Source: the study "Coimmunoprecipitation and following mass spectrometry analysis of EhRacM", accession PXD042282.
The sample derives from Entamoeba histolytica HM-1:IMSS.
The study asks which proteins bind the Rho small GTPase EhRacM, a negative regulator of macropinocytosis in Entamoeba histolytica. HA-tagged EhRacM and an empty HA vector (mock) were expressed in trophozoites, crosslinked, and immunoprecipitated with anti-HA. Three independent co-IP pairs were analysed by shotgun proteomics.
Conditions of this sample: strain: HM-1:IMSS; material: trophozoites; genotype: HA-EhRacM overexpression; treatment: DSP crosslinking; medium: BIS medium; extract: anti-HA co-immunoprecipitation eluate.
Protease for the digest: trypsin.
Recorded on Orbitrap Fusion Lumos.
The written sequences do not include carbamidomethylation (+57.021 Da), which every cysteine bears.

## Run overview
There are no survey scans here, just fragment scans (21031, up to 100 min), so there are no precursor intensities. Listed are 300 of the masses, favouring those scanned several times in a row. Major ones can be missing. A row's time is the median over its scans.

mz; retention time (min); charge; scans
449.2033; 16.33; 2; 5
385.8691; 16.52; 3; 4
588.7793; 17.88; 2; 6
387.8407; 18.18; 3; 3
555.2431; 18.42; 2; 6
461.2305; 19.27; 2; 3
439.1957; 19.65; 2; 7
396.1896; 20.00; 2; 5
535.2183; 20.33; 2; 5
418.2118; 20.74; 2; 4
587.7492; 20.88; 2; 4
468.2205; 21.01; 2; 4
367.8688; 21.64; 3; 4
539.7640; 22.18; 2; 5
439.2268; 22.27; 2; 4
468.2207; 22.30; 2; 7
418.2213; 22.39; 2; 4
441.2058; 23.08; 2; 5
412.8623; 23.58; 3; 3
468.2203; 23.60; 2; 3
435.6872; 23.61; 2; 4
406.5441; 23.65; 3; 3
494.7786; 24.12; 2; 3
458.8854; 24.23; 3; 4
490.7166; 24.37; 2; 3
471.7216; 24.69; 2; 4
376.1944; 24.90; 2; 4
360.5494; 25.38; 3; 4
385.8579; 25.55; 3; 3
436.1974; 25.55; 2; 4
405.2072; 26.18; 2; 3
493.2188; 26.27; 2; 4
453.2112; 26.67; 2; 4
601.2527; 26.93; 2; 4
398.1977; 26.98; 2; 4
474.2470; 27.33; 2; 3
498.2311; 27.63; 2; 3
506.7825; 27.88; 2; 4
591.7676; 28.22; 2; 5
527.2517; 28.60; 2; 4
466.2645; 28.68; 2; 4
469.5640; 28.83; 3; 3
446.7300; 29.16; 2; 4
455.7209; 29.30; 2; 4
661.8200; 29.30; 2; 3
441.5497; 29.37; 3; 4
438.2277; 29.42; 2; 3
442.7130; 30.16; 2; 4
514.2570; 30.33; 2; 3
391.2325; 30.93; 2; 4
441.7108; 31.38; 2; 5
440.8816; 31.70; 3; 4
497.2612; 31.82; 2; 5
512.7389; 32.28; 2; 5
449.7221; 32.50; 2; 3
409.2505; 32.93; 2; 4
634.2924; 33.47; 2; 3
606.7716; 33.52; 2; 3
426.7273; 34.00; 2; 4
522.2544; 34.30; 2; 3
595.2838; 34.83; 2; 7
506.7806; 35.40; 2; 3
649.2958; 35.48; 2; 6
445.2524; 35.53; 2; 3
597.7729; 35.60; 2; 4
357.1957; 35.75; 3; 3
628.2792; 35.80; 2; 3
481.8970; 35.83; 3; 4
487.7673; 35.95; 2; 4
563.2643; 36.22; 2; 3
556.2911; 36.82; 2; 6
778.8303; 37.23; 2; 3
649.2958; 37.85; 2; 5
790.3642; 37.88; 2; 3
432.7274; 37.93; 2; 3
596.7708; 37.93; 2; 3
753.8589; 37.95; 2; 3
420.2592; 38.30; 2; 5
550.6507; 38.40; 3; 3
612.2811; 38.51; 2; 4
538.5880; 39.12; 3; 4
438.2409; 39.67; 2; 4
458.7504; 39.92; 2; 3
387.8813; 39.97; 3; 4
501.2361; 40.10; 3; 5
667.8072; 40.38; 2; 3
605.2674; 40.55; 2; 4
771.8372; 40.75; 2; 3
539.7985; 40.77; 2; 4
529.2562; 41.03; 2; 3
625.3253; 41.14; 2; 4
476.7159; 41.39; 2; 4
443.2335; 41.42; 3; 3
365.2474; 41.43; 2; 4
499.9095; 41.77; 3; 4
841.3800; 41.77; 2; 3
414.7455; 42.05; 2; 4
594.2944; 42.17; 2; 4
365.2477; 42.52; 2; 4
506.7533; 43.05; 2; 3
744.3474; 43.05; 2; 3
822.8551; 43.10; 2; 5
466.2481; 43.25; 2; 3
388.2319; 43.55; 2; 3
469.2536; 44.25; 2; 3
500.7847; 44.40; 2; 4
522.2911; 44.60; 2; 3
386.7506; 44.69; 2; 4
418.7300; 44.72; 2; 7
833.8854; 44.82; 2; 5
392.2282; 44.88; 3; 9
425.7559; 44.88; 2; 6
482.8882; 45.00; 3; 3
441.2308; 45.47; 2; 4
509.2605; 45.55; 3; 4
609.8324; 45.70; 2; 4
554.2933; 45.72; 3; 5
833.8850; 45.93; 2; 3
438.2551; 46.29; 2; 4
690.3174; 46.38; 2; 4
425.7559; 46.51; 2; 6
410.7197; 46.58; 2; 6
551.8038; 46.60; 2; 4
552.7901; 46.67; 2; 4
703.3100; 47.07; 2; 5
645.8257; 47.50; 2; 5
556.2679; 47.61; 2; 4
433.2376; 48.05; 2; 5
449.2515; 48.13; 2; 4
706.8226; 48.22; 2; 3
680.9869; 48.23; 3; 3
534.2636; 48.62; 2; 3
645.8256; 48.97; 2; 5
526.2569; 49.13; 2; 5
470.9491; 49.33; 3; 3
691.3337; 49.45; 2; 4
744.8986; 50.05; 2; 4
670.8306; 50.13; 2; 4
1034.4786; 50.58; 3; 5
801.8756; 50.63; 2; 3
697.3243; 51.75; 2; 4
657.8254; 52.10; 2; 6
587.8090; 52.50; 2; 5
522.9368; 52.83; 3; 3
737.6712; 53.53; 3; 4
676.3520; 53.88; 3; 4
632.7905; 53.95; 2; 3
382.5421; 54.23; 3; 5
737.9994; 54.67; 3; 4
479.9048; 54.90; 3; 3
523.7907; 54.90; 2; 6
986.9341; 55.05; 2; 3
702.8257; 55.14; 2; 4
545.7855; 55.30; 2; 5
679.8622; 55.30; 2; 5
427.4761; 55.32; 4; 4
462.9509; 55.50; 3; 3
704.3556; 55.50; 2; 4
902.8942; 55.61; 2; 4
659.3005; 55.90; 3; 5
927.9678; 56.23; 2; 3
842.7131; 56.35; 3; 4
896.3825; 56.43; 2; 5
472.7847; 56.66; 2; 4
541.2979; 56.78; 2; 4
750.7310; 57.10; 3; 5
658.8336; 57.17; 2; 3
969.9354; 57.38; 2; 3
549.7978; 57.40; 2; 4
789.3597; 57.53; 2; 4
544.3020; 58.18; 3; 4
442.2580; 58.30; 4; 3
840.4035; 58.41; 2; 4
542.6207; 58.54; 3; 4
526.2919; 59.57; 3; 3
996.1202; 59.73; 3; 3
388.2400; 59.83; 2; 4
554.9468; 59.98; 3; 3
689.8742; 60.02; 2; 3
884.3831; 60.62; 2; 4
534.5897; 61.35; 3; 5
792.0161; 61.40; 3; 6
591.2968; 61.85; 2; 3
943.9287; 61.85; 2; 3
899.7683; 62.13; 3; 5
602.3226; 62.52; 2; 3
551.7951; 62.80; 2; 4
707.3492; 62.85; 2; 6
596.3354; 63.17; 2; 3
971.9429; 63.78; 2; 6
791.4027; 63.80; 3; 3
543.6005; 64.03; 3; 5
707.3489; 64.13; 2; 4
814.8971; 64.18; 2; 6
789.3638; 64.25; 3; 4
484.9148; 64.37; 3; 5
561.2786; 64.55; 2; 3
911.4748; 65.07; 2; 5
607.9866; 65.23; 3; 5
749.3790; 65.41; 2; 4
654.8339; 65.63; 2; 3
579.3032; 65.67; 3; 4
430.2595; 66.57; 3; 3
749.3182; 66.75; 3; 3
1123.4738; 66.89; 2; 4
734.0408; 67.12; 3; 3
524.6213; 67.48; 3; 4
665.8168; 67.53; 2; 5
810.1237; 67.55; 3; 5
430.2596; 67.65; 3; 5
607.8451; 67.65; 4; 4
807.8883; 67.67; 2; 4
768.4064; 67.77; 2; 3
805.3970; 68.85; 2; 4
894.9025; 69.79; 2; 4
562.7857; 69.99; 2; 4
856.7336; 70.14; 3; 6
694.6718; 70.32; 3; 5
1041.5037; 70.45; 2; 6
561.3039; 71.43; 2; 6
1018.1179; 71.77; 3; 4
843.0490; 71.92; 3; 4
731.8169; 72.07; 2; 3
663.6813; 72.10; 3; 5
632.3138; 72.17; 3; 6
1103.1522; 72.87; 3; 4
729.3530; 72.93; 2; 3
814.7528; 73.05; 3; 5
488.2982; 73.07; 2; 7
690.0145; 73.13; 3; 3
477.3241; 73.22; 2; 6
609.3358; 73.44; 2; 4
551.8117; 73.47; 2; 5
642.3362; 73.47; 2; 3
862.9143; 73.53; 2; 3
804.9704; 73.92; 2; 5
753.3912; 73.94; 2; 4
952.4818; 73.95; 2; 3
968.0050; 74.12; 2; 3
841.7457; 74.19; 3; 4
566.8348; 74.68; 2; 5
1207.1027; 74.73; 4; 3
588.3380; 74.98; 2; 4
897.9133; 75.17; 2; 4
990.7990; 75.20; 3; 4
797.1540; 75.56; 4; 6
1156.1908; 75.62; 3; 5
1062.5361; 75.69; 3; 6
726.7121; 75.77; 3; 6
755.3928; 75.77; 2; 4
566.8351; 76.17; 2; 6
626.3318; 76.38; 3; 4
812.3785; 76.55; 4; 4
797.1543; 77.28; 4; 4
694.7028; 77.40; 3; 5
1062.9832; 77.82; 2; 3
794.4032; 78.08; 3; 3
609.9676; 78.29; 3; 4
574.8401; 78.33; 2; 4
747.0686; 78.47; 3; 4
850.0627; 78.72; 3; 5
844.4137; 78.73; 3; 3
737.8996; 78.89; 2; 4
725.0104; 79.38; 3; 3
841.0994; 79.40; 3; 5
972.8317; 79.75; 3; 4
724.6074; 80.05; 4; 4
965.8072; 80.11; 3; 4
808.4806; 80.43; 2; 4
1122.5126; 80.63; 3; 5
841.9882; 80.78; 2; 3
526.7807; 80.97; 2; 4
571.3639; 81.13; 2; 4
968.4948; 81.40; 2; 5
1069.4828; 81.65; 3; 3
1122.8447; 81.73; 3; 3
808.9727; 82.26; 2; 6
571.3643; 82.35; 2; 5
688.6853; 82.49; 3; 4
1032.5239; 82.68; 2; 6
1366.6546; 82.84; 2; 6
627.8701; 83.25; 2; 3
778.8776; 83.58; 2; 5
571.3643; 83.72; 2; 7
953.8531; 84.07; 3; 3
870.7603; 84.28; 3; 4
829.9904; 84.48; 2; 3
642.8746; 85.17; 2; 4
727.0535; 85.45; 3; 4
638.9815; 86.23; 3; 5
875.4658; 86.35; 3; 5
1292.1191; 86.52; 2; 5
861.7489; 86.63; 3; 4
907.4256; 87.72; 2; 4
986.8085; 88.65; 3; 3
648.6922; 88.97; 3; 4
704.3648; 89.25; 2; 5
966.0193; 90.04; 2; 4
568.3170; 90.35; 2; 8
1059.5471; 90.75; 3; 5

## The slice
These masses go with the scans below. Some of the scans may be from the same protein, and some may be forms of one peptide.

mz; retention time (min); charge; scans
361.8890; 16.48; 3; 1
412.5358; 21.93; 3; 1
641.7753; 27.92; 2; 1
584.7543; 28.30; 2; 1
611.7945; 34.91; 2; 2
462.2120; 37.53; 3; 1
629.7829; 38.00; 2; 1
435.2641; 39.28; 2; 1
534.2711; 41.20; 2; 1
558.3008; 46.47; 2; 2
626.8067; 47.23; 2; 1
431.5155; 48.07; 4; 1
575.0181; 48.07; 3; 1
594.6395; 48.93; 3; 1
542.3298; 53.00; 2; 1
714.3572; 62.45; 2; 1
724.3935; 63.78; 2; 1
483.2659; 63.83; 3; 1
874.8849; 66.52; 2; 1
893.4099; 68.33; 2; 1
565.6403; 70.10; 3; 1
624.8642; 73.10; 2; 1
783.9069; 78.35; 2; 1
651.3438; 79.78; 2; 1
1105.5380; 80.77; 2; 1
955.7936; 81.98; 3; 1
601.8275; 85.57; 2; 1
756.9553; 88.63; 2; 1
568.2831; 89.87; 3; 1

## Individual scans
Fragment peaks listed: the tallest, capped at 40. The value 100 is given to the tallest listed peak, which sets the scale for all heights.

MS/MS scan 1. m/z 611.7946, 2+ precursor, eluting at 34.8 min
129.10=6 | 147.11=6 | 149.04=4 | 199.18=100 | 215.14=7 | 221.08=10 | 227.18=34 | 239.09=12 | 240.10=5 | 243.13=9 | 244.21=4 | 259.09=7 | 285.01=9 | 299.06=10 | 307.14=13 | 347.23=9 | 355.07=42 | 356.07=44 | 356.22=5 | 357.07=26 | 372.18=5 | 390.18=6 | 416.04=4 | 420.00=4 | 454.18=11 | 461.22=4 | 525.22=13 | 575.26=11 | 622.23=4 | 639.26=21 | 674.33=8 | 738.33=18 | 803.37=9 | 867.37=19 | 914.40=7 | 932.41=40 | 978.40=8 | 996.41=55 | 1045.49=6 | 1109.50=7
Ions assigned: y1 +K (147.11) | y2 +C (307.14) | y3 +M[Oxidation] (454.18) | y4 +A (525.22) | y5 +N (639.26) | y6 +V (738.33) | y7 +E (867.37) | y8 +E (996.41) | y9 +I (1109.50) | b2 +II (227.18) | b3 +E (356.22) | y1-H2O (129.10) | y3-CH4SO (390.18) | y4-CH4SO (461.22) | y5-CH4SO (575.26) | y5-NH3 (622.23) | y6-CH4SO (674.33) | y7-CH4SO (803.37) | y8-CH4SO (932.41) | y8-H2O (978.40) | y9-CH4SO (1045.49) | a2 (199.18) | IE-CO internal (215.14) | IE internal (243.13) | EE internal (259.09) | IEE internal (372.18)
ID: IIEEVNAM[Oxidation]CK
Posterior probability: 0.99
Source protein: Nuclease domain containing protein (EHI_101240, C4M8B5)

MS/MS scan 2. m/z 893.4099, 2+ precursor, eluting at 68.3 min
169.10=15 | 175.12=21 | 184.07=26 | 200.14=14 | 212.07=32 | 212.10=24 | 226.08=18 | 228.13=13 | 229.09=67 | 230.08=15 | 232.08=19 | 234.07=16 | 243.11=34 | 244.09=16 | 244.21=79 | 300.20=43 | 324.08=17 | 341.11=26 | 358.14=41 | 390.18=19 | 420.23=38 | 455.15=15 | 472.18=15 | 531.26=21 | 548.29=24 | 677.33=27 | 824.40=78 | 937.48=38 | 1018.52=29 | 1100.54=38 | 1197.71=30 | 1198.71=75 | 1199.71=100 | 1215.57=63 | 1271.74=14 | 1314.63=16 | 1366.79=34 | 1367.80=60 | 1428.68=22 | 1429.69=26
Ions assigned: y3 +CIK (420.23) | y4 +Q (548.29) | y5 +E (677.33) | y6 +F (824.40) | y7 +I (937.48) | y8 +Y (1100.54) | y9 +D (1215.57) | y10 +V (1314.63) | y11 +N (1428.68) | b2 +NN (229.09) | b3 +E (358.14) | b4 +N (472.18) | y4-NH3 (531.26) | b2-NH3 (212.07) | b3-NH3 (341.11) | b4-NH3 (455.15) | NE-H2O internal (226.08) | NE internal (244.09) | y11 isotope (1429.69)
ID: NNENVDYIFEQCIK
Posterior probability: 0.99
Source protein: small monomeric GTPase (EHI_126310, C4LW15)

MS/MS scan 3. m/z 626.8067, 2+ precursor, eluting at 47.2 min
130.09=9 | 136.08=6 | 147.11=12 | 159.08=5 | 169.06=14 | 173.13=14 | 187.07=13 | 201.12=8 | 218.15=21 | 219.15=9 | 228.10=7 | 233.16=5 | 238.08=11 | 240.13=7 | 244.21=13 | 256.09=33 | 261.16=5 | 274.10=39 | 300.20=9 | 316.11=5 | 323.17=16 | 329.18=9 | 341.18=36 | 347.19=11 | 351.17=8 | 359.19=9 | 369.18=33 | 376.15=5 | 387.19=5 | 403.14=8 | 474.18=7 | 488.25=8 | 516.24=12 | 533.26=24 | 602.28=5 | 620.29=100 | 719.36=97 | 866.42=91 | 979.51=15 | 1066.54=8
Ions assigned: y1 +K (147.11) | y2 +A (218.15) | y3 +E (347.19) | y5 +GE (533.26) | y6 +S (620.29) | y7 +V (719.36) | y8 +F (866.42) | y9 +L (979.51) | y10 +S (1066.54) | b2 +EG (187.07) | b3 +S (274.10) | b4 +L (387.19) | y1-NH3 (130.09) | y2-NH3 (201.12) | y3-H2O (329.18) | y6-H2O (602.28) | b2-H2O (169.06) | b3-H2O (256.09) | b4-H2O (369.18) | b5-H2O (516.24) | a2 (159.08) | a4 (359.19) | LF-CO internal (233.16) | LF internal (261.16) | GEE internal (316.11) | SGEE internal (403.14)
ID: EGSLFVSGEEAK
Posterior probability: 0.99
Source protein: Nuclease domain containing protein (EHI_101240, C4M8B5)

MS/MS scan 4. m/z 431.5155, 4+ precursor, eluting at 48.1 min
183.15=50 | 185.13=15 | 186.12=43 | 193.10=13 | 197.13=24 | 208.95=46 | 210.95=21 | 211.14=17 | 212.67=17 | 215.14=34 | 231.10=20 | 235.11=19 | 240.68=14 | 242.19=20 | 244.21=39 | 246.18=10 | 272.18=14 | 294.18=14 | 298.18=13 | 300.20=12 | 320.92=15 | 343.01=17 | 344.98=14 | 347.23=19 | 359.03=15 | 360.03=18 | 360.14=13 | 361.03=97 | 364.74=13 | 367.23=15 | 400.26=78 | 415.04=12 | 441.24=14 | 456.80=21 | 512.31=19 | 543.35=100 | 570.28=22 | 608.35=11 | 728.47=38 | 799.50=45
Ions assigned: y2 +VK (246.18) | y3 +T (347.23) | y5 +PV (543.35) | y5 2+ (272.18) | y7 +GK (728.47) | y7 2+ (364.74) | y8 +A (799.50) | y8 2+ (400.26) | y9 2+ +I (456.80) | b2 +LK (242.19) | y4-NH3 2+ (215.14) | y10-H2O 2+ (512.31) | PVT internal (298.18) | TEE internal (360.14) | PITE internal (441.24) | PITEE internal (570.28)
ID: LKPITEEIAGKPVTVK
Posterior probability: 0.90
Source protein: Nuclease domain containing protein (EHI_101240, C4M8B5)

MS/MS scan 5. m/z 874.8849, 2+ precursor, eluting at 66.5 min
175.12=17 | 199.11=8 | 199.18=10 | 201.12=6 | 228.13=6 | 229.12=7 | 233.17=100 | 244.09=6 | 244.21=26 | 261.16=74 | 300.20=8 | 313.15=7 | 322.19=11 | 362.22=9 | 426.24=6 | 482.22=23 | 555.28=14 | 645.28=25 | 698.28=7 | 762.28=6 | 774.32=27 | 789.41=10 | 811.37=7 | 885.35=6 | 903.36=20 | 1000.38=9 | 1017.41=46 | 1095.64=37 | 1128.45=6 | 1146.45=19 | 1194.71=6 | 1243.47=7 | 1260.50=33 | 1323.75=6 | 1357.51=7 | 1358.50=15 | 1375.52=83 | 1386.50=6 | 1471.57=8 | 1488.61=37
Ions assigned: y1 +R (175.12) | y2 +F (322.19) | y3 +C (482.22) | y4 +Y (645.28) | y5 +E (774.32) | y6 +E (903.36) | y7 +N (1017.41) | y8 +E (1146.45) | y9 +N (1260.50) | y10 +D (1375.52) | y11 +I (1488.61) | b2 +FL (261.16) | y6-H2O (885.35) | y7-NH3 (1000.38) | y8-H2O (1128.45) | y9-NH3 (1243.47) | y10-H2O (1357.51) | y10-NH3 (1358.50) | y11-NH3 (1471.57) | a2 (233.17) | ID-CO internal (201.12) | ID internal (229.12) | NE internal (244.09)
ID: FLIDNENEEYCFR
Posterior probability: 0.99
Source protein: 60S ribosome subunit biogenesis protein NIP7 homolog (EHI_017890, B1N5A1)

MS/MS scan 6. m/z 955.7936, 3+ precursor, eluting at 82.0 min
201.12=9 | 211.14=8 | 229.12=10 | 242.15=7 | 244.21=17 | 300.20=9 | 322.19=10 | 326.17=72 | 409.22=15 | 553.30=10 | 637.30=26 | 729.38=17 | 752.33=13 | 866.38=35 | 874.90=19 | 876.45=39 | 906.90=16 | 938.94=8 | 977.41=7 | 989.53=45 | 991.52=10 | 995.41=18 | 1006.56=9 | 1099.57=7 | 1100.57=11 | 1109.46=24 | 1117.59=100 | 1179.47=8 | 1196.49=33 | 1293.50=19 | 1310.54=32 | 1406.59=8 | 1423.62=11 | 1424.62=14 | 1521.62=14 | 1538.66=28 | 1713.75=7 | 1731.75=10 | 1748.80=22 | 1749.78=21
Ions assigned: y2 +FR (322.19) | y3 +S (409.22) | y5 +NN (637.30) | y6 +D (752.33) | y7 +N (866.38) | y8 +E (995.41) | y9 +N (1109.46) | y10 +S (1196.49) | y11 +N (1310.54) | y12 +L (1423.62) | y13 +D (1538.66) | y15 +PL (1748.80) | y15 2+ (874.90) | b7 (729.38) | b8 +F (876.45) | b9 +L (989.53) | b10 +Q (1117.59) | y8-H2O (977.41) | y10-NH3 (1179.47) | y11-NH3 (1293.50) | y12-NH3 (1406.59) | y13-NH3 (1521.62) | y15-NH3 (1731.75) | b10-H2O (1099.57) | b10-NH3 (1100.57) | IS internal (201.12) | PL internal (211.14) | VE internal (229.12) | LQ internal (242.15) | PLD internal (326.17) | PLDLN internal (553.30) | y12 isotope (1424.62)
ID: KGISVEDFLQPLDLNSNENDNNSFR
Posterior probability: 0.99
Source protein: Serine/threonine-protein phosphatase (EHI_051020, C4LTX2)

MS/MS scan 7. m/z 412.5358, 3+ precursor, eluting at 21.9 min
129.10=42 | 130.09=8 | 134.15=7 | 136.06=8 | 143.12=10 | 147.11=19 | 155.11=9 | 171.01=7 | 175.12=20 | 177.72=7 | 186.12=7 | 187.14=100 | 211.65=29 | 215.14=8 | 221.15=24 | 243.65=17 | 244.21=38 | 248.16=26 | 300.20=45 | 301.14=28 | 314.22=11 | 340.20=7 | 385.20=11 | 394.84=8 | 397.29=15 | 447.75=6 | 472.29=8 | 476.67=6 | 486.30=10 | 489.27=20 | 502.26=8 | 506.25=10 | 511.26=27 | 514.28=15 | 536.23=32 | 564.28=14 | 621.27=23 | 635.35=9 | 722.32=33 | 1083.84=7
Ions assigned: y1 +K (147.11) | y2 +T (248.16) | y4 +EE (506.25) | y5 +D (621.27) | y6 +T (722.32) | b4 (514.28) | y1-H2O (129.10) | y1-NH3 (130.09)
ID: M[Oxidation]RPLTDEETK
Posterior probability: 0.99
Source protein: 60S ribosome subunit biogenesis protein NIP7 homolog (EHI_017890, B1N5A1)

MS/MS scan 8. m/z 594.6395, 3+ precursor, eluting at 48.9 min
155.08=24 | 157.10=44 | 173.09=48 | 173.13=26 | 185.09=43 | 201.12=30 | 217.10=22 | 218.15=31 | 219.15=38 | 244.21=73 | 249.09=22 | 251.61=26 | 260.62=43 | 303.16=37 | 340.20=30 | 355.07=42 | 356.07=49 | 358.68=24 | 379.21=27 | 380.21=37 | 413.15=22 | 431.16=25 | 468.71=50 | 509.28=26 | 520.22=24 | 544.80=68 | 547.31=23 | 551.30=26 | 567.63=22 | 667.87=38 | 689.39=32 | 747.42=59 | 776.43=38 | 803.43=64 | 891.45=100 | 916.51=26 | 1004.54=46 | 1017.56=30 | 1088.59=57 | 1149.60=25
Ions assigned: y2 +AK (218.15) | y5 +IDT (547.31) | y7 +SL (747.42) | y11 (1149.60) | b4 2+ (217.10) | b5 +S (520.22) | b5 2+ (260.62) | b9 2+ (468.71) | y2-NH3 (201.12) | b5-H2O 2+ (251.61) | b7-H2O 2+ (358.68) | parent 2+ (891.45)
ID: HSAHSITSDVSLIDTAK
Posterior probability: 0.90
Source protein: Uncharacterized protein (EHI_151380, C4LSI0)

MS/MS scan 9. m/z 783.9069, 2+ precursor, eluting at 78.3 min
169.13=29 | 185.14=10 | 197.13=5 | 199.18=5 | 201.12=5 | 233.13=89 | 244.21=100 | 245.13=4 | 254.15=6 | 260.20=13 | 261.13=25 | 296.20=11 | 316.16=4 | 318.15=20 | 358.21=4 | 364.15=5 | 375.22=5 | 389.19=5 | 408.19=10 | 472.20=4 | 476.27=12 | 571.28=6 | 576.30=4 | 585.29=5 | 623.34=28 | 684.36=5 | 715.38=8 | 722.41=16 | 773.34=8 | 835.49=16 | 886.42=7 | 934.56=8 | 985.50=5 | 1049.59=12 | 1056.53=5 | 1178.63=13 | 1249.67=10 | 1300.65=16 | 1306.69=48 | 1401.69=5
Ions assigned: y2 +IK (260.20) | y3 +D (375.22) | y4 +T (476.27) | y5 +F (623.34) | y6 +V (722.41) | y7 +L (835.49) | y8 +V (934.56) | y9 +D (1049.59) | y10 +E (1178.63) | y11 +A (1249.67) | y12 +G (1306.69) | b2 +M[Oxidation]I (261.13) | b3 +G (318.15) | b4 +A (389.19) | b2-CH4SO (197.13) | b3-CH4SO (254.15) | a2 (233.13) | FTD internal (364.15)
ID: M[Oxidation]IGAEDVLVFTDIK
Posterior probability: 0.99
Source protein: Uncharacterized protein (EHI_151380, C4LSI0)

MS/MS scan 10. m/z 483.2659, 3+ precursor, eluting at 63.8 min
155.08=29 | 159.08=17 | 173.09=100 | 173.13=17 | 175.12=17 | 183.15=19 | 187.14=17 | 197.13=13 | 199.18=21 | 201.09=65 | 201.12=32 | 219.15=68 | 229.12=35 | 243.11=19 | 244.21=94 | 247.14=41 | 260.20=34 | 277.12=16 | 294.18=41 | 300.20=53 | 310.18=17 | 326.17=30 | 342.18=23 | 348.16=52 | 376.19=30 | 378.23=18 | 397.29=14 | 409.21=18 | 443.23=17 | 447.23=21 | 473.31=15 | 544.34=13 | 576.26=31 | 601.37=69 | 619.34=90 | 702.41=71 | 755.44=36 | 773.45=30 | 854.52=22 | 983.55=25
Ions assigned: y2 +LK (260.20) | y4 +NV (473.31) | y5 +A (544.34) | y6 +G (601.37) | y7 +T (702.41) | y8 +A (773.45) | b2 +AE (201.09) | b3 +F (348.16) | b4 +V (447.23) | b5 +E (576.26) | y8-H2O (755.44) | y8-H2O 2+ (378.23) | y9-H2O (854.52) | y10-H2O (983.55) | a2 (173.09) | TG internal (159.08) | VE-CO internal (201.12) | FV-CO internal (219.15) | VE internal (229.12) | GAN internal (243.11) | FV internal (247.14) | EF internal (277.12) | GANV internal (342.18) | EFV internal (376.19)
ID: AEFVEVATGANVLK
Posterior probability: 0.99
Source protein: Nuclease domain containing protein (EHI_101240, C4M8B5)

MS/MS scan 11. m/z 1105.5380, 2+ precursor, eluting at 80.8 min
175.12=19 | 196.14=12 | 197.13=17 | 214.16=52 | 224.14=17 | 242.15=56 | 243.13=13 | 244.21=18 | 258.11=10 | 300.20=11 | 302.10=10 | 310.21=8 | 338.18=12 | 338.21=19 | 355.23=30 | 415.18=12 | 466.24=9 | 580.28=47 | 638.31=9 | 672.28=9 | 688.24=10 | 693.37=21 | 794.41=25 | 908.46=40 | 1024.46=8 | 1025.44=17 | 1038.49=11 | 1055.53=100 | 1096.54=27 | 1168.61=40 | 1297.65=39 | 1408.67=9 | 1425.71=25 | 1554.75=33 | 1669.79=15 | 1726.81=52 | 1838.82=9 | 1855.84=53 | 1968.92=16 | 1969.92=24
Ions assigned: y1 +R (175.12) | y2 +Y (338.18) | y3 +Q (466.24) | y4 +N (580.28) | y5 +I (693.37) | y6 +T (794.41) | y7 +N (908.46) | y8 +F (1055.53) | y9 +I (1168.61) | y10 +E (1297.65) | y11 +Q (1425.71) | y12 +E (1554.75) | y13 +D (1669.79) | y14 +G (1726.81) | y15 +E (1855.84) | y16 +I (1968.92) | b2 +QL (242.15) | b3 +I (355.23) | y8-NH3 (1038.49) | y11-NH3 (1408.67) | y15-NH3 (1838.82) | b2-H2O (224.14) | b3-NH3 (338.21) | b6-H2O (638.31) | b9-H2O (1024.46) | b9-NH3 (1025.44) | a2 (214.16) | parent-H2O 2+ (1096.54) | IE internal (243.13) | EQ internal (258.11) | EGD internal (302.10) | IEGD internal (415.18) | y16 isotope (1969.92)
ID: QLIEGDEQEIFNTINQYR
Posterior probability: 0.99
Source protein: Acetyltransferase, GNAT family (EHI_088480, C4MA17)

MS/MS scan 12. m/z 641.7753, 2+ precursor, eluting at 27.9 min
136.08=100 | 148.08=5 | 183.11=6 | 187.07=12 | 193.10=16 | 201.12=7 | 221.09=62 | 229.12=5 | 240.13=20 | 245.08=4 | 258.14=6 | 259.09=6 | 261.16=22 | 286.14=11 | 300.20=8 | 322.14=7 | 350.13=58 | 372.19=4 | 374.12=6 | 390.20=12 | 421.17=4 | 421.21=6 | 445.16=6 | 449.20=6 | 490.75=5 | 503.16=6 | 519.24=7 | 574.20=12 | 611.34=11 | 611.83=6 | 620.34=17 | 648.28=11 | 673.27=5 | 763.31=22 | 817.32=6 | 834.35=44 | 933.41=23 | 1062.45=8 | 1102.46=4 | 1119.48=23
Ions assigned: y2 +KN (261.16) | y3 +E (390.20) | y4 +E (519.24) | y5 +E (648.28) | y6 +D (763.31) | y7 +A (834.35) | y8 +V (933.41) | y9 +E (1062.45) | y10 +G (1119.48) | b2 +YG (221.09) | b3 +E (350.13) | b4 +V (449.20) | y3-H2O (372.19) | y7-NH3 (817.32) | y10-NH3 (1102.46) | a2 (193.10) | a3 (322.14) | a4 (421.21) | GE internal (187.07) | EV-CO internal (201.12) | EV internal (229.12) | EK-H2O internal (240.13) | DE internal (245.08) | EK internal (258.14) | EE internal (259.09) | GEV internal (286.14) | DEE internal (374.12) | ADEE internal (445.16) | DEEE internal (503.16) | imm(Y) (136.08)
ID: YGEVADEEEKN
Posterior probability: 0.99
Source protein: Nuclease domain containing protein (EHI_101240, C4M8B5)

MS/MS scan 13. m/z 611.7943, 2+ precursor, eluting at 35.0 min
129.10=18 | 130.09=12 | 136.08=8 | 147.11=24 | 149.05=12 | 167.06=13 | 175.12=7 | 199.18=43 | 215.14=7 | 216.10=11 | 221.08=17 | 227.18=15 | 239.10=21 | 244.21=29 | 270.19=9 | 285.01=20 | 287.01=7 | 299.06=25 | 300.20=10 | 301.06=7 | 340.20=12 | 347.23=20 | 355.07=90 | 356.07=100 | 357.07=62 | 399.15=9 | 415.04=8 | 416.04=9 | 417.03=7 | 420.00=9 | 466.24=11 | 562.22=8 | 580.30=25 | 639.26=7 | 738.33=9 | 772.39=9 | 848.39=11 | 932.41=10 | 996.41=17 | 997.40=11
The same precursor as scan 1 and at about the same time. Shared peaks include scan 1's b2, y1, y5, y6 and y8.
Ions assigned: y1 +K (147.11) | y5 (639.26) | y6 +V (738.33) | y8 +EE (996.41) | b2 +II (227.18) | y1-H2O (129.10) | y1-NH3 (130.09) | y8-CH4SO (932.41) | a2 (199.18)
ID: IIEEVNAM[Oxidation]CK
Posterior probability: 0.90
Source protein: Nuclease domain containing protein (EHI_101240, C4M8B5)

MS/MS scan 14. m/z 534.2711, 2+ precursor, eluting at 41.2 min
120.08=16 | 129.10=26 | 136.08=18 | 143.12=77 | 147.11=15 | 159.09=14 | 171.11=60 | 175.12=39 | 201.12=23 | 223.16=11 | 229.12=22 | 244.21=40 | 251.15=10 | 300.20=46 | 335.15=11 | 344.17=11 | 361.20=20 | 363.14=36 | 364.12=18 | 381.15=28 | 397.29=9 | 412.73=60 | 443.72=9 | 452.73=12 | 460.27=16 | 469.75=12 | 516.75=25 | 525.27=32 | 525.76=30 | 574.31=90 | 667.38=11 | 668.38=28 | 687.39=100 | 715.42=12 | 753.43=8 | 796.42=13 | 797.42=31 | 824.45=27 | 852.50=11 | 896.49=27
Ions assigned: y1 +R (175.12) | y2 +W (361.20) | y3 +V (460.27) | y4 +N (574.31) | y5 +L (687.39) | y6 +H (824.45) | y6 2+ (412.73) | y7 2+ +N (469.75) | b3 +ENH (381.15) | y2-NH3 (344.17) | b3-H2O (363.14) | b3-NH3 (364.12) | parent-H2O 2+ (525.27) | parent-NH3 2+ (525.76) | HL-CO internal (223.16) | HL internal (251.15) | imm(W) (159.09)
ID: ENHLNVWR
Posterior probability: 0.99
Source protein: Nuclease domain containing protein (EHI_101240, C4M8B5)

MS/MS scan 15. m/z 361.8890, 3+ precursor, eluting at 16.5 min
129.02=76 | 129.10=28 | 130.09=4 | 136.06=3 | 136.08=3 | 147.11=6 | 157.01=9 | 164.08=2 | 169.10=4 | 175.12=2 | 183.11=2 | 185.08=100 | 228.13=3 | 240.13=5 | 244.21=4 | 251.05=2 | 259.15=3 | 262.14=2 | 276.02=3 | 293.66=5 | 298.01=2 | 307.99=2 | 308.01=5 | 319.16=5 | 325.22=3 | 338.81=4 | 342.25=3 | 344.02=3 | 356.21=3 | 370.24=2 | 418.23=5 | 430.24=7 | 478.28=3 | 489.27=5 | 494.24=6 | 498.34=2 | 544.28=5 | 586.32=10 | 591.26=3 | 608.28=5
Ions assigned: y1 +K (147.11) | y2 +D (262.14) | y3 +G (319.16) | y4 +V (418.23) | y5 +A (489.27) | y6 +P (586.32) | y6 2+ (293.66) | y10 2+ (478.28) | b4 (370.24) | b5 +K (498.34) | y1-H2O (129.10) | y1-NH3 (130.09) | b2-NH3 (169.10) | b3-NH3 (240.13) | a4 (342.25) | parent-NH3 3+ (356.21)
ID: KGAIKPAVGDK
Posterior probability: 0.99
Source protein: Nuclease domain containing protein (EHI_101240, C4M8B5)

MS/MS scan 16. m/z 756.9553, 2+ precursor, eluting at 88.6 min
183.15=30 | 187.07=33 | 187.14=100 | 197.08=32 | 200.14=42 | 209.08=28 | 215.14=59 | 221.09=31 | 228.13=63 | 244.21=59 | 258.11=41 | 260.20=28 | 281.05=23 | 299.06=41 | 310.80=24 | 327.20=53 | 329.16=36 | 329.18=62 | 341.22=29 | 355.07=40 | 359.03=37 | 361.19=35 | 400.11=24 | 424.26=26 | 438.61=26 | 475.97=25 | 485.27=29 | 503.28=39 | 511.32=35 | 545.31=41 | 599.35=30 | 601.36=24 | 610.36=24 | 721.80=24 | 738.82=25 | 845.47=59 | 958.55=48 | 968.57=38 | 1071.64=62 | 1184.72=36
Ions assigned: y2 +LK (260.20) | y4 +NE (503.28) | y7 +QTL (845.47) | y8 +I (958.55) | y9 +L (1071.64) | y10 +L (1184.72) | b2 +TL (215.14) | b3 +N (329.18) | y4-H2O (485.27) | b4-H2O (424.26) | a2 (187.14) | LNL internal (341.22)
ID: TLNLLIQTLNELK
Posterior probability: 0.99
Source protein: TLDc domain-containing protein (EHI_000790, C4LZC8)

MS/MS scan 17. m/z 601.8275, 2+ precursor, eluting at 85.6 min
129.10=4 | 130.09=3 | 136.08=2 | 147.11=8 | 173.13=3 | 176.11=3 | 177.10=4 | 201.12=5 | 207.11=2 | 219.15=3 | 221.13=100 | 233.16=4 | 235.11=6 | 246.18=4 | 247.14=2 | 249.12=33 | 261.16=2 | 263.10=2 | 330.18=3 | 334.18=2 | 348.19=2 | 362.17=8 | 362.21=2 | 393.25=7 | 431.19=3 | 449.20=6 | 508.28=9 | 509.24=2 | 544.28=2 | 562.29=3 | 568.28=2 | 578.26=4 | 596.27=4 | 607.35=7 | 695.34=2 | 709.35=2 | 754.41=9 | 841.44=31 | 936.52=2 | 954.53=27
Ions assigned: y1 +K (147.11) | y2 +V (246.18) | y3 +F (393.25) | y4 +D (508.28) | y5 +V (607.35) | y6 +F (754.41) | y7 +S (841.44) | y8 +L (954.53) | b2 +TF (249.12) | b3 +L (362.21) | y1-H2O (129.10) | y1-NH3 (130.09) | y8-H2O (936.52) | a2 (221.13) | LS-CO internal (173.13) | LS internal (201.12) | SF-CO internal (207.11) | FV-CO internal (219.15) | FL-CO internal (233.16) | SF internal (235.11) | FV internal (247.14) | FL internal (261.16) | DF internal (263.10) | FLS-H2O internal (330.18) | SFV internal (334.18) | FLS internal (348.19) | FVD internal (362.17) | SFVD internal (449.20) | FVDF internal (509.24)
ID: TFLSFVDFVK
Posterior probability: 0.99
Source protein: Acetyltransferase, GNAT family (EHI_088480, C4MA17)

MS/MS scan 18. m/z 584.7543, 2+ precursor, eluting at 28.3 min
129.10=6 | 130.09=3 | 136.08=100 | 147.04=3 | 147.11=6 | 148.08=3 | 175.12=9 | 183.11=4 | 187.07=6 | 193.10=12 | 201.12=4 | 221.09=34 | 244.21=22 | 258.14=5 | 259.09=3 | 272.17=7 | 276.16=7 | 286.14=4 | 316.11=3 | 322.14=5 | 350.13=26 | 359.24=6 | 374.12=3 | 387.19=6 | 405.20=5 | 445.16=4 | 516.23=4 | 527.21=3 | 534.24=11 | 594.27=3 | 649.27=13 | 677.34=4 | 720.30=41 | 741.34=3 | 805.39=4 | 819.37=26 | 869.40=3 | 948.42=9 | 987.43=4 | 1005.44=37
Compared with scan 12, the neutral mass is about 114.04 Da lighter. Recurring here: scan 12's b2 and b3. Moved by the same mass: scan 12's y2 to 147.11 (y1 here), y3 to 276.16 (y2 here), y4 to 405.20 (y3 here), y5 to 534.24 (y4 here), y6 to 649.27 (y5 here).
Ions assigned: y1 +K (147.11) | y2 +E (276.16) | y3 +E (405.20) | y4 +E (534.24) | y5 +D (649.27) | y6 +A (720.30) | y7 +V (819.37) | y8 +E (948.42) | y9 +G (1005.44) | b2 +YG (221.09) | b3 +E (350.13) | y1-H2O (129.10) | y1-NH3 (130.09) | y2-H2O (258.14) | y3-H2O (387.19) | y4-H2O (516.23) | y9-H2O (987.43) | a2 (193.10) | a3 (322.14) | GE internal (187.07) | EE internal (259.09) | GEV internal (286.14) | ADE internal (316.11) | DEE internal (374.12) | ADEE internal (445.16) | imm(Y) (136.08)
ID: YGEVADEEEK
Posterior probability: 0.99
Source protein: Nuclease domain containing protein (EHI_101240, C4M8B5)

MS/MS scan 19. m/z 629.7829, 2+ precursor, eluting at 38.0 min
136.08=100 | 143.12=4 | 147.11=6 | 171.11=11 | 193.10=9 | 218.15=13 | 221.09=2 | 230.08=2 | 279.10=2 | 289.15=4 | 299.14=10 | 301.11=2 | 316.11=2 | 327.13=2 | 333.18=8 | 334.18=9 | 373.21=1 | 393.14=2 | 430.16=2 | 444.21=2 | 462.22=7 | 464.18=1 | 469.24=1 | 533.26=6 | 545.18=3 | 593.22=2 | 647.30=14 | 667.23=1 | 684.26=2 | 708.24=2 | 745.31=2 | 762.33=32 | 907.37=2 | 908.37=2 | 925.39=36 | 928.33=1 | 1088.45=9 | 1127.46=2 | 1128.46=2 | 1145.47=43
Ions assigned: y1 +K (147.11) | y2 +A (218.15) | y3 +D (333.18) | y4 +E (462.22) | y5 +A (533.26) | y6 +N (647.30) | y7 +D (762.33) | y8 +Y (925.39) | y9 +Y (1088.45) | y10 +G (1145.47) | b2 +IG (171.11) | b3 +Y (334.18) | y4-H2O (444.21) | y7-NH3 (745.31) | y8-H2O (907.37) | y10-H2O (1127.46) | y10-NH3 (1128.46) | a2 (143.12) | GY-CO internal (193.10) | GY internal (221.09) | DN internal (230.08) | YD internal (279.10) | YY-CO internal (299.14) | DNA internal (301.11) | AED internal (316.11) | YY internal (327.13) | YDN internal (393.14) | DNAE internal (430.16) | YDNA internal (464.18) | imm(Y) (136.08)
ID: IGYYDNAEDAK
Posterior probability: 0.99
Source protein: Nuclease domain containing protein (EHI_101240, C4M8B5)

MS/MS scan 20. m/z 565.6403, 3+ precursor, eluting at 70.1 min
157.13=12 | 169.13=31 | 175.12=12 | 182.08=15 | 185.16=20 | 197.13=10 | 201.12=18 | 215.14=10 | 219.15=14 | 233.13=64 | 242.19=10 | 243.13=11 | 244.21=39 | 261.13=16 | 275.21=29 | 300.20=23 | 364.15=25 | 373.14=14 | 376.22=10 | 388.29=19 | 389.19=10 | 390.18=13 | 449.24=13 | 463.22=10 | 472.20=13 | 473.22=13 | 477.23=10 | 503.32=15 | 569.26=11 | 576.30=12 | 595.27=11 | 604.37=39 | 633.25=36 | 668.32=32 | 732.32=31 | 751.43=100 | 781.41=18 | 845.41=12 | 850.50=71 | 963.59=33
Against scan 9, this peptide measures about 128.10 Da heavier. Recurring here: scan 9's b2 and b4. Shifted by that mass: that scan's y2 to 388.29 (y3 here), y3 to 503.32 (y4 here), y4 to 604.37 (y5 here), y5 to 751.43 (y6 here), y6 to 850.50 (y7 here).
Ions assigned: y2 +KK (275.21) | y3 +I (388.29) | y4 +D (503.32) | y5 +T (604.37) | y6 +F (751.43) | y6 2+ (376.22) | y7 +V (850.50) | y8 +L (963.59) | b2 +M[Oxidation]I (261.13) | b4 +GA (389.19) | b6 +ED (633.25) | b7 +V (732.32) | b8 +L (845.41) | b2-CH4SO (197.13) | b6-CH4SO (569.26) | b7-CH4SO (668.32) | b8-CH4SO (781.41) | a2 (233.13) | IK internal (242.19) | FTD internal (364.15) | GAED internal (373.14) | VFTD internal (463.22) | FTDI internal (477.23)
ID: M[Oxidation]IGAEDVLVFTDIKK
Posterior probability: 0.99
Source protein: Uncharacterized protein (EHI_151380, C4LSI0)

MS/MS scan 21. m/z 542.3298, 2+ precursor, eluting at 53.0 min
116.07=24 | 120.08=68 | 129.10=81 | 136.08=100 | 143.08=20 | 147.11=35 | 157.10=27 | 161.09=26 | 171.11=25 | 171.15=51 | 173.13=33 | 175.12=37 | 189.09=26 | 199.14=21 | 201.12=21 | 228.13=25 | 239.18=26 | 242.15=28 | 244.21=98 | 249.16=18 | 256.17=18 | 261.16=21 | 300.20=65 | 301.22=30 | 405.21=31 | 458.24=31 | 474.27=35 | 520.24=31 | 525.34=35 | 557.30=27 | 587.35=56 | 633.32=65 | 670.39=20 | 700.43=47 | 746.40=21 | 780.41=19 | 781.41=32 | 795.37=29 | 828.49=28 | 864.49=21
Ions assigned: y1 +K (147.11) | y2 +N (261.16) | y5 +AAA (474.27) | y6 +L (587.35) | y7 +I (700.43) | y8 +Q (828.49) | b2 +VG (157.10) | b3 +V (256.17) | a2 (129.10)
ID: VGVQILAAANK
Posterior probability: 0.99
Source protein: Uncharacterized protein (EHI_151380, C4LSI0)

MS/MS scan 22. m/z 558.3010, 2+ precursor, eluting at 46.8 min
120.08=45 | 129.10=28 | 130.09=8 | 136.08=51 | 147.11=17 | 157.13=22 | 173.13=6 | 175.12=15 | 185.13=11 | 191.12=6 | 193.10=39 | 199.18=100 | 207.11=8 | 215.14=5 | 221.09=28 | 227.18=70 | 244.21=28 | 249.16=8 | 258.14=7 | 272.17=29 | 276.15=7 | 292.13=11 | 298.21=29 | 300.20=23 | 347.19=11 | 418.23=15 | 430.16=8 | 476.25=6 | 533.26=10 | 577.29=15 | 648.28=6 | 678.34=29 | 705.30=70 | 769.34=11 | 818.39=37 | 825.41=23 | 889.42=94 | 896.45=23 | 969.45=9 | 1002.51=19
Ions assigned: y1 +K (147.11) | y2 +E (276.15) | y3 +A (347.19) | y4 +A (418.23) | y5 +D (533.26) | y6 +D (648.28) | y7 +G (705.30) | y8 +I (818.39) | y9 +A (889.42) | y10 +L (1002.51) | b2 +IL (227.18) | b3 +A (298.21) | y1-H2O (129.10) | y1-NH3 (130.09) | y2-H2O (258.14) | a2 (199.18) | LA-CO internal (157.13) | LA internal (185.13)
ID: ILAIGDDAAEK
Posterior probability: 0.99
Source protein: small monomeric GTPase (EHI_126310, C4LW15)
Likely interfering peptide: GYAFTTTAER (2+, m/z 558.77): y1 (175.12) | b2 (221.09) | b3 (292.13) | y4 (476.25) | y5 (577.29) | y6 (678.34) | y7 (825.41) | y8 (896.45)

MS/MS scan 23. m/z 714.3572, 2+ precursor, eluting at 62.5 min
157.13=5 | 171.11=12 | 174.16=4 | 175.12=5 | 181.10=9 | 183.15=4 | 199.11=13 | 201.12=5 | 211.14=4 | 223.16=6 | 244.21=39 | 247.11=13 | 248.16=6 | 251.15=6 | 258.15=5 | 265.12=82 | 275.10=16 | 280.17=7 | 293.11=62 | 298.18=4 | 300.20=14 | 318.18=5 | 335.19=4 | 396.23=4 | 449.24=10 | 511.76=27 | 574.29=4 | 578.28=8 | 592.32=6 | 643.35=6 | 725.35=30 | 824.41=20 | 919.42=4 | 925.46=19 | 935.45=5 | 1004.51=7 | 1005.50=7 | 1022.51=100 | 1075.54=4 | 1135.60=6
Ions assigned: y2 +TK (248.16) | y3 +S (335.19) | y4 +N (449.24) | y5 +E (578.28) | y6 +F (725.35) | y7 +V (824.41) | y8 +T (925.46) | y9 +P (1022.51) | y9 2+ (511.76) | y10 +I (1135.60) | b2 +EY (293.11) | y9-H2O (1004.51) | y9-NH3 (1005.50) | b2-H2O (275.10) | a2 (265.12) | PT-CO internal (171.11) | PT-H2O internal (181.10) | IP-CO internal (183.15) | PT internal (199.11) | TV internal (201.12) | IP internal (211.14) | PTV-H2O internal (280.17) | PTV internal (298.18) | PTVFE internal (574.29)
ID: EYIPTVFENSTK
Posterior probability: 0.99
Source protein: small monomeric GTPase (EHI_126310, C4LW15)

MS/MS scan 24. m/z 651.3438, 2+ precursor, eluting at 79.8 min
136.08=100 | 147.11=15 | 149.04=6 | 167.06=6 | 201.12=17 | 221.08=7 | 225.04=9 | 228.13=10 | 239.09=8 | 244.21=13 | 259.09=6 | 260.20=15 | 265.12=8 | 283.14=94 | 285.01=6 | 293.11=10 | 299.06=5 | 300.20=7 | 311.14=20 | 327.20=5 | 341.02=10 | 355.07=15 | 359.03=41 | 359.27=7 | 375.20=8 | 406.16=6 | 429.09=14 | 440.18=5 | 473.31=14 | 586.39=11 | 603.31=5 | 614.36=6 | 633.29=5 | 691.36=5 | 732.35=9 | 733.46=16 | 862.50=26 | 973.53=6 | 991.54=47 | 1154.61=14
Ions assigned: y1 +K (147.11) | y2 +L (260.20) | y3 +V (359.27) | y4 +N (473.31) | y5 +L (586.39) | y6 +F (733.46) | y7 +E (862.50) | y8 +E (991.54) | y9 +Y (1154.61) | b2 +FY (311.14) | b3 +E (440.18) | y8-H2O (973.53) | a2 (283.14) | LN internal (228.13) | EE internal (259.09) | YE-CO internal (265.12) | YE internal (293.11) | LNV internal (327.20) | FLN internal (375.20) | EEF internal (406.16) | imm(Y) (136.08)
ID: FYEEFLNVLK
Posterior probability: 0.99
Source protein: TLDc domain-containing protein (EHI_000790, C4LZC8)

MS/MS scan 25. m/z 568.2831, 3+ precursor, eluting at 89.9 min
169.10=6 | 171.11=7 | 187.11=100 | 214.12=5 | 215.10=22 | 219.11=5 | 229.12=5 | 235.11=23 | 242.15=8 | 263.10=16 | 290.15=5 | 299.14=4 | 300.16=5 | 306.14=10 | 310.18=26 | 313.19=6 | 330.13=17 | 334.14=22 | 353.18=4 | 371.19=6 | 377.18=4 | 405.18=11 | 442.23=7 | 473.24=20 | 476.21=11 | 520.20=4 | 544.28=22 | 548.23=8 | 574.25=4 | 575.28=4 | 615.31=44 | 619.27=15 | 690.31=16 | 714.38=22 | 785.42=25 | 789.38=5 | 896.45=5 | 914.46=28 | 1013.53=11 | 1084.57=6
Ions assigned: y2 +YK (310.18) | y3 +Y (473.24) | y4 +A (544.28) | y5 +A (615.31) | y6 +V (714.38) | y7 +A (785.42) | y8 +E (914.46) | y9 +V (1013.53) | y10 +A (1084.57) | b2 +DV (215.10) | b3 +D (330.13) | b5 +FA (548.23) | b6 +A (619.27) | b7 +A (690.31) | b8 +V (789.38) | y8-H2O (896.45) | a2 (187.11) | AV internal (171.11) | AAA internal (214.12) | FA internal (219.11) | VE internal (229.12) | AY internal (235.11) | AAV internal (242.15) | DF internal (263.10) | FAA internal (290.15) | AVE internal (300.16) | AAY internal (306.14) | AAAV internal (313.19) | DFA internal (334.14) | AAVE internal (371.19) | DFAA internal (405.18)
ID: DVDFAAAVEAVAAYYK
Posterior probability: 0.99
Source protein: Nuclease domain containing protein (EHI_101240, C4M8B5)

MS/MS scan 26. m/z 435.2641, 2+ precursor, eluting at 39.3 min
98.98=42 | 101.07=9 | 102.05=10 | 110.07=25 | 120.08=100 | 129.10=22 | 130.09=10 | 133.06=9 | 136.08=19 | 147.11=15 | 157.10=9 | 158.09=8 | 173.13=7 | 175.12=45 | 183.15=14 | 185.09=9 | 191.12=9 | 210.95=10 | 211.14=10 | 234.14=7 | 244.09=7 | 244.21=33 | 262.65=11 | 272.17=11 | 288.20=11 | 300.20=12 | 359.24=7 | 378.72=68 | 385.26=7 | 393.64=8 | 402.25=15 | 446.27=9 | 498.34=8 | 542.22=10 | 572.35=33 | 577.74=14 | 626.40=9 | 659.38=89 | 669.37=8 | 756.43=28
Ions assigned: y1 +R (175.12) | y3 +VQ (402.25) | y5 +GI (572.35) | y6 +S (659.38) | y7 +P (756.43) | y7 2+ (378.72) | b2 +LP (211.14) | y1-NH3 (158.09) | a2 (183.15) | imm(Q) (101.07)
ID: LPSGIVQR
Posterior probability: 0.99
Source protein: Serine/threonine-protein phosphatase (EHI_051020, C4LTX2)

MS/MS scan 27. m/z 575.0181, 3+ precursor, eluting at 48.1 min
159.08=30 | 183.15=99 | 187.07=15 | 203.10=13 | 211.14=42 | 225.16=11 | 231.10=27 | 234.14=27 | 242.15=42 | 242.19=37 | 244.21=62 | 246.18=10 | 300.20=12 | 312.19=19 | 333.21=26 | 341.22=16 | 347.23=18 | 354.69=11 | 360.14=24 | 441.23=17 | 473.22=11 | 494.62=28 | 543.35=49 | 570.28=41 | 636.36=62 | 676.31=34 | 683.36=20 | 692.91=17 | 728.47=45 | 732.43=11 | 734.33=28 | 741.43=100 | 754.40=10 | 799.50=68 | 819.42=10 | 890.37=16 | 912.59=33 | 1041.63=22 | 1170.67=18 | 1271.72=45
Same neutral mass as scan 4, at another charge and at about the same time. Shared peaks include that scan's b2, y2, y3, y5, y7 and y8.
Ions assigned: y2 +VK (246.18) | y3 +T (347.23) | y5 +PV (543.35) | y7 +GK (728.47) | y8 +A (799.50) | y9 +I (912.59) | y10 +E (1041.63) | y11 +E (1170.67) | y12 +T (1271.72) | y12 2+ (636.36) | y13 2+ +I (692.91) | y14 2+ +P (741.43) | y14 3+ (494.62) | b2 +LK (242.19) | y14-H2O 2+ (732.43) | b2-NH3 (225.16) | PI-CO internal (183.15) | TE-CO internal (203.10) | PI internal (211.14) | TE internal (231.10) | IAG internal (242.15) | PIT internal (312.19) | TEE internal (360.14) | PITE internal (441.23) | ITEE internal (473.22) | PITEE internal (570.28) | PITEEI internal (683.36)
ID: LKPITEEIAGKPVTVK
Posterior probability: 0.99
Source protein: Nuclease domain containing protein (EHI_101240, C4M8B5)

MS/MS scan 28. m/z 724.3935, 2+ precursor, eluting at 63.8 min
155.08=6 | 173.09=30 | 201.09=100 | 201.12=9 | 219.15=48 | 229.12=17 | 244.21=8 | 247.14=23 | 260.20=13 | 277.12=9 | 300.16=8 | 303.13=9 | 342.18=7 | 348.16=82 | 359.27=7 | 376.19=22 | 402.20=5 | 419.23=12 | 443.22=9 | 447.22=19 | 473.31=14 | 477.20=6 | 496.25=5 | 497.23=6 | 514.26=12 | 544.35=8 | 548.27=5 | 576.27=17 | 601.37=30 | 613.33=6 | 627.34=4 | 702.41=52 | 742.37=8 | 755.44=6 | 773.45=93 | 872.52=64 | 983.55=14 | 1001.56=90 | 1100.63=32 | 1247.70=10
Same neutral mass as scan 10, at another charge and at about the same time. Shared peaks include scan 10's b4, b5, y2, y4, y5, y6, y7 and y8.
Ions assigned: y2 +LK (260.20) | y3 +V (359.27) | y4 +N (473.31) | y5 +A (544.35) | y6 +G (601.37) | y7 +T (702.41) | y8 +A (773.45) | y9 +V (872.52) | y10 +E (1001.56) | y11 +V (1100.63) | y12 +F (1247.70) | b2 +AE (201.09) | b3 +F (348.16) | b4 +V (447.22) | b5 +E (576.27) | y8-H2O (755.44) | y10-H2O (983.55) | a2 (173.09) | a4 (419.23) | a5 (548.27) | VE-CO internal (201.12) | FV-CO internal (219.15) | VE internal (229.12) | FV internal (247.14) | EF internal (277.12) | EVA internal (300.16) | GANV internal (342.18) | EFV internal (376.19)
ID: AEFVEVATGANVLK
Posterior probability: 0.99
Source protein: Nuclease domain containing protein (EHI_101240, C4M8B5)

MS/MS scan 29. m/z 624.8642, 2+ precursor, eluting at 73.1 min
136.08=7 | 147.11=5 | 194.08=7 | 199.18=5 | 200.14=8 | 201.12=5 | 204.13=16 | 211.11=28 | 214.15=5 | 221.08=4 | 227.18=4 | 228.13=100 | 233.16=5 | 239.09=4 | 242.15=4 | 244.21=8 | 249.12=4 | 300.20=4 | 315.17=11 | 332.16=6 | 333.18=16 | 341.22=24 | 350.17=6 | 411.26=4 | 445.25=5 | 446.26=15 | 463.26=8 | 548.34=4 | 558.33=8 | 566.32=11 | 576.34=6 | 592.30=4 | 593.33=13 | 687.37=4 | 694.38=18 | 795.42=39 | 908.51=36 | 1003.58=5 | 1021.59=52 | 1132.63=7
Ions assigned: y1 +K (147.11) | y2 +G (204.13) | y3 +E (333.18) | y4 +I (446.26) | y5 +F (593.33) | y6 +T (694.38) | y7 +T (795.42) | y8 +L (908.51) | y9 +L (1021.59) | b2 +VQ (228.13) | b3 +L (341.22) | y3-H2O (315.17) | y9-H2O (1003.58) | y10-NH3 (1132.63) | y10-H2O 2+ (566.32) | b2-NH3 (211.11) | a2 (200.14) | LL-CO internal (199.18) | QL-CO internal (214.15) | LL internal (227.18) | QL internal (242.15) | TF internal (249.12) | TTF-H2O internal (332.16) | TTF internal (350.17) | LTTF internal (463.26)
ID: VQLLTTFIEGK
Posterior probability: 0.99
Source protein: small monomeric GTPase (EHI_126310, C4LW15)

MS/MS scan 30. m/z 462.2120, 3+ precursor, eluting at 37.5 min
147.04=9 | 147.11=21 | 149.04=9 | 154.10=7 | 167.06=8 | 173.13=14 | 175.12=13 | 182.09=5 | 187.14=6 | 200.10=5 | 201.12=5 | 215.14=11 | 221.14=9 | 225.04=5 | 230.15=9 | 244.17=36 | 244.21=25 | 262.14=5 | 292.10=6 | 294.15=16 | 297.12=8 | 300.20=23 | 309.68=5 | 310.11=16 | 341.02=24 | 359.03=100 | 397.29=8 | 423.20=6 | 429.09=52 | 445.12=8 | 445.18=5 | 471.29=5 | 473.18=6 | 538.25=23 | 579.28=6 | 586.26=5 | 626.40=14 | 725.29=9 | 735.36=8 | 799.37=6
Ions assigned: y1 +K (147.11) | y2 +M[Oxidation] (294.15) | y6 (799.37) | b4 (473.18) | b5 +I (586.26) | y2-CH4SO (230.15) | y6-CH4SO (735.36) | a4 (445.18)
ID: YGDHIYNEVM[Oxidation]K
Posterior probability: 0.90
Source protein: Serine/threonine-protein phosphatase (EHI_051020, C4LTX2)

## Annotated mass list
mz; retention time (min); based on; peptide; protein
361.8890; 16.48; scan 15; KGAIKPAVGDK; Nuclease domain containing protein (C4M8B5)
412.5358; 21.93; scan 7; M[Oxidation]RPLTDEETK; 60S ribosome subunit biogenesis protein NIP7 homolog (B1N5A1)
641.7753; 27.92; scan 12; YGEVADEEEKN; Nuclease domain containing protein (C4M8B5)
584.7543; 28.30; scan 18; YGEVADEEEK; Nuclease domain containing protein (C4M8B5)
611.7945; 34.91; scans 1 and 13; IIEEVNAM[Oxidation]CK; Nuclease domain containing protein (C4M8B5)
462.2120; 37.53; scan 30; YGDHIYNEVM[Oxidation]K; Serine/threonine-protein phosphatase (C4LTX2)
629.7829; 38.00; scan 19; IGYYDNAEDAK; Nuclease domain containing protein (C4M8B5)
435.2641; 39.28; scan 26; LPSGIVQR; Serine/threonine-protein phosphatase (C4LTX2)
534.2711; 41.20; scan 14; ENHLNVWR; Nuclease domain containing protein (C4M8B5)
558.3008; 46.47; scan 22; ILAIGDDAAEK; small monomeric GTPase (C4LW15)
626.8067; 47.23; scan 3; EGSLFVSGEEAK; Nuclease domain containing protein (C4M8B5)
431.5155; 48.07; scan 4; LKPITEEIAGKPVTVK; Nuclease domain containing protein (C4M8B5)
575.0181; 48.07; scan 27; LKPITEEIAGKPVTVK; Nuclease domain containing protein (C4M8B5)
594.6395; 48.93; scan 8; HSAHSITSDVSLIDTAK; Uncharacterized protein (C4LSI0)
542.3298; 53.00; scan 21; VGVQILAAANK; Uncharacterized protein (C4LSI0)
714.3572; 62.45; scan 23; EYIPTVFENSTK; small monomeric GTPase (C4LW15)
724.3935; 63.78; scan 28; AEFVEVATGANVLK; Nuclease domain containing protein (C4M8B5)
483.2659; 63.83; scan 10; AEFVEVATGANVLK; Nuclease domain containing protein (C4M8B5)
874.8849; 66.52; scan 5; FLIDNENEEYCFR; 60S ribosome subunit biogenesis protein NIP7 homolog (B1N5A1)
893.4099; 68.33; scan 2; NNENVDYIFEQCIK; small monomeric GTPase (C4LW15)
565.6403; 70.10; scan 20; M[Oxidation]IGAEDVLVFTDIKK; Uncharacterized protein (C4LSI0)
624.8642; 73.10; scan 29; VQLLTTFIEGK; small monomeric GTPase (C4LW15)
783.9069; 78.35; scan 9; M[Oxidation]IGAEDVLVFTDIK; Uncharacterized protein (C4LSI0)
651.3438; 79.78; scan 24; FYEEFLNVLK; TLDc domain-containing protein (C4LZC8)
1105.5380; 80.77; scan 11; QLIEGDEQEIFNTINQYR; Acetyltransferase, GNAT family (C4MA17)
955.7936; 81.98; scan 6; KGISVEDFLQPLDLNSNENDNNSFR; Serine/threonine-protein phosphatase (C4LTX2)
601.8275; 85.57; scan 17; TFLSFVDFVK; Acetyltransferase, GNAT family (C4MA17)
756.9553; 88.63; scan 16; TLNLLIQTLNELK; TLDc domain-containing protein (C4LZC8)
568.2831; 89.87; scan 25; DVDFAAAVEAVAAYYK; Nuclease domain containing protein (C4M8B5)

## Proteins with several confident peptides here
- Scans 1, 3, 4, 10, 12, 13, 14, 15, 18, 19, 25, 27 and 28: 10 peptides of Nuclease domain containing protein (EHI_101240, C4M8B5). These scans cover residues 651-671, 675-685, 697-710, 725-740, 754-769, 771-782 and 825-843 of its 843 residues.
- Scans 2, 22, 23 and 29: 4 peptides of small monomeric GTPase (EHI_126310, C4LW15). These scans cover residues 6-27, 31-42 and 155-168 of its 212 residues.
- Scans 5 and 7: 2 peptides of 60S ribosome subunit biogenesis protein NIP7 homolog (EHI_017890, B1N5A1). These scans cover residues 1-10 and 26-38 of its 183 residues.
- Scans 6, 26 and 30: 3 peptides of Serine/threonine-protein phosphatase (EHI_051020, C4LTX2). These scans cover residues 148-158, 405-429 and 442-449 of its 513 residues.
- Scans 8, 9, 20 and 21: 4 peptides of Uncharacterized protein (EHI_151380, C4LSI0). These scans cover residues 94-104, 147-161 and 163-179 of its 267 residues.
- Scans 11 and 17: 2 peptides of Acetyltransferase, GNAT family (EHI_088480, C4MA17). These scans cover residues 15-32 and 37-46 of its 179 residues.
- Scans 16 and 24: 2 peptides of TLDc domain-containing protein (EHI_000790, C4LZC8). These scans cover residues 7-19 and 56-65 of its 232 residues.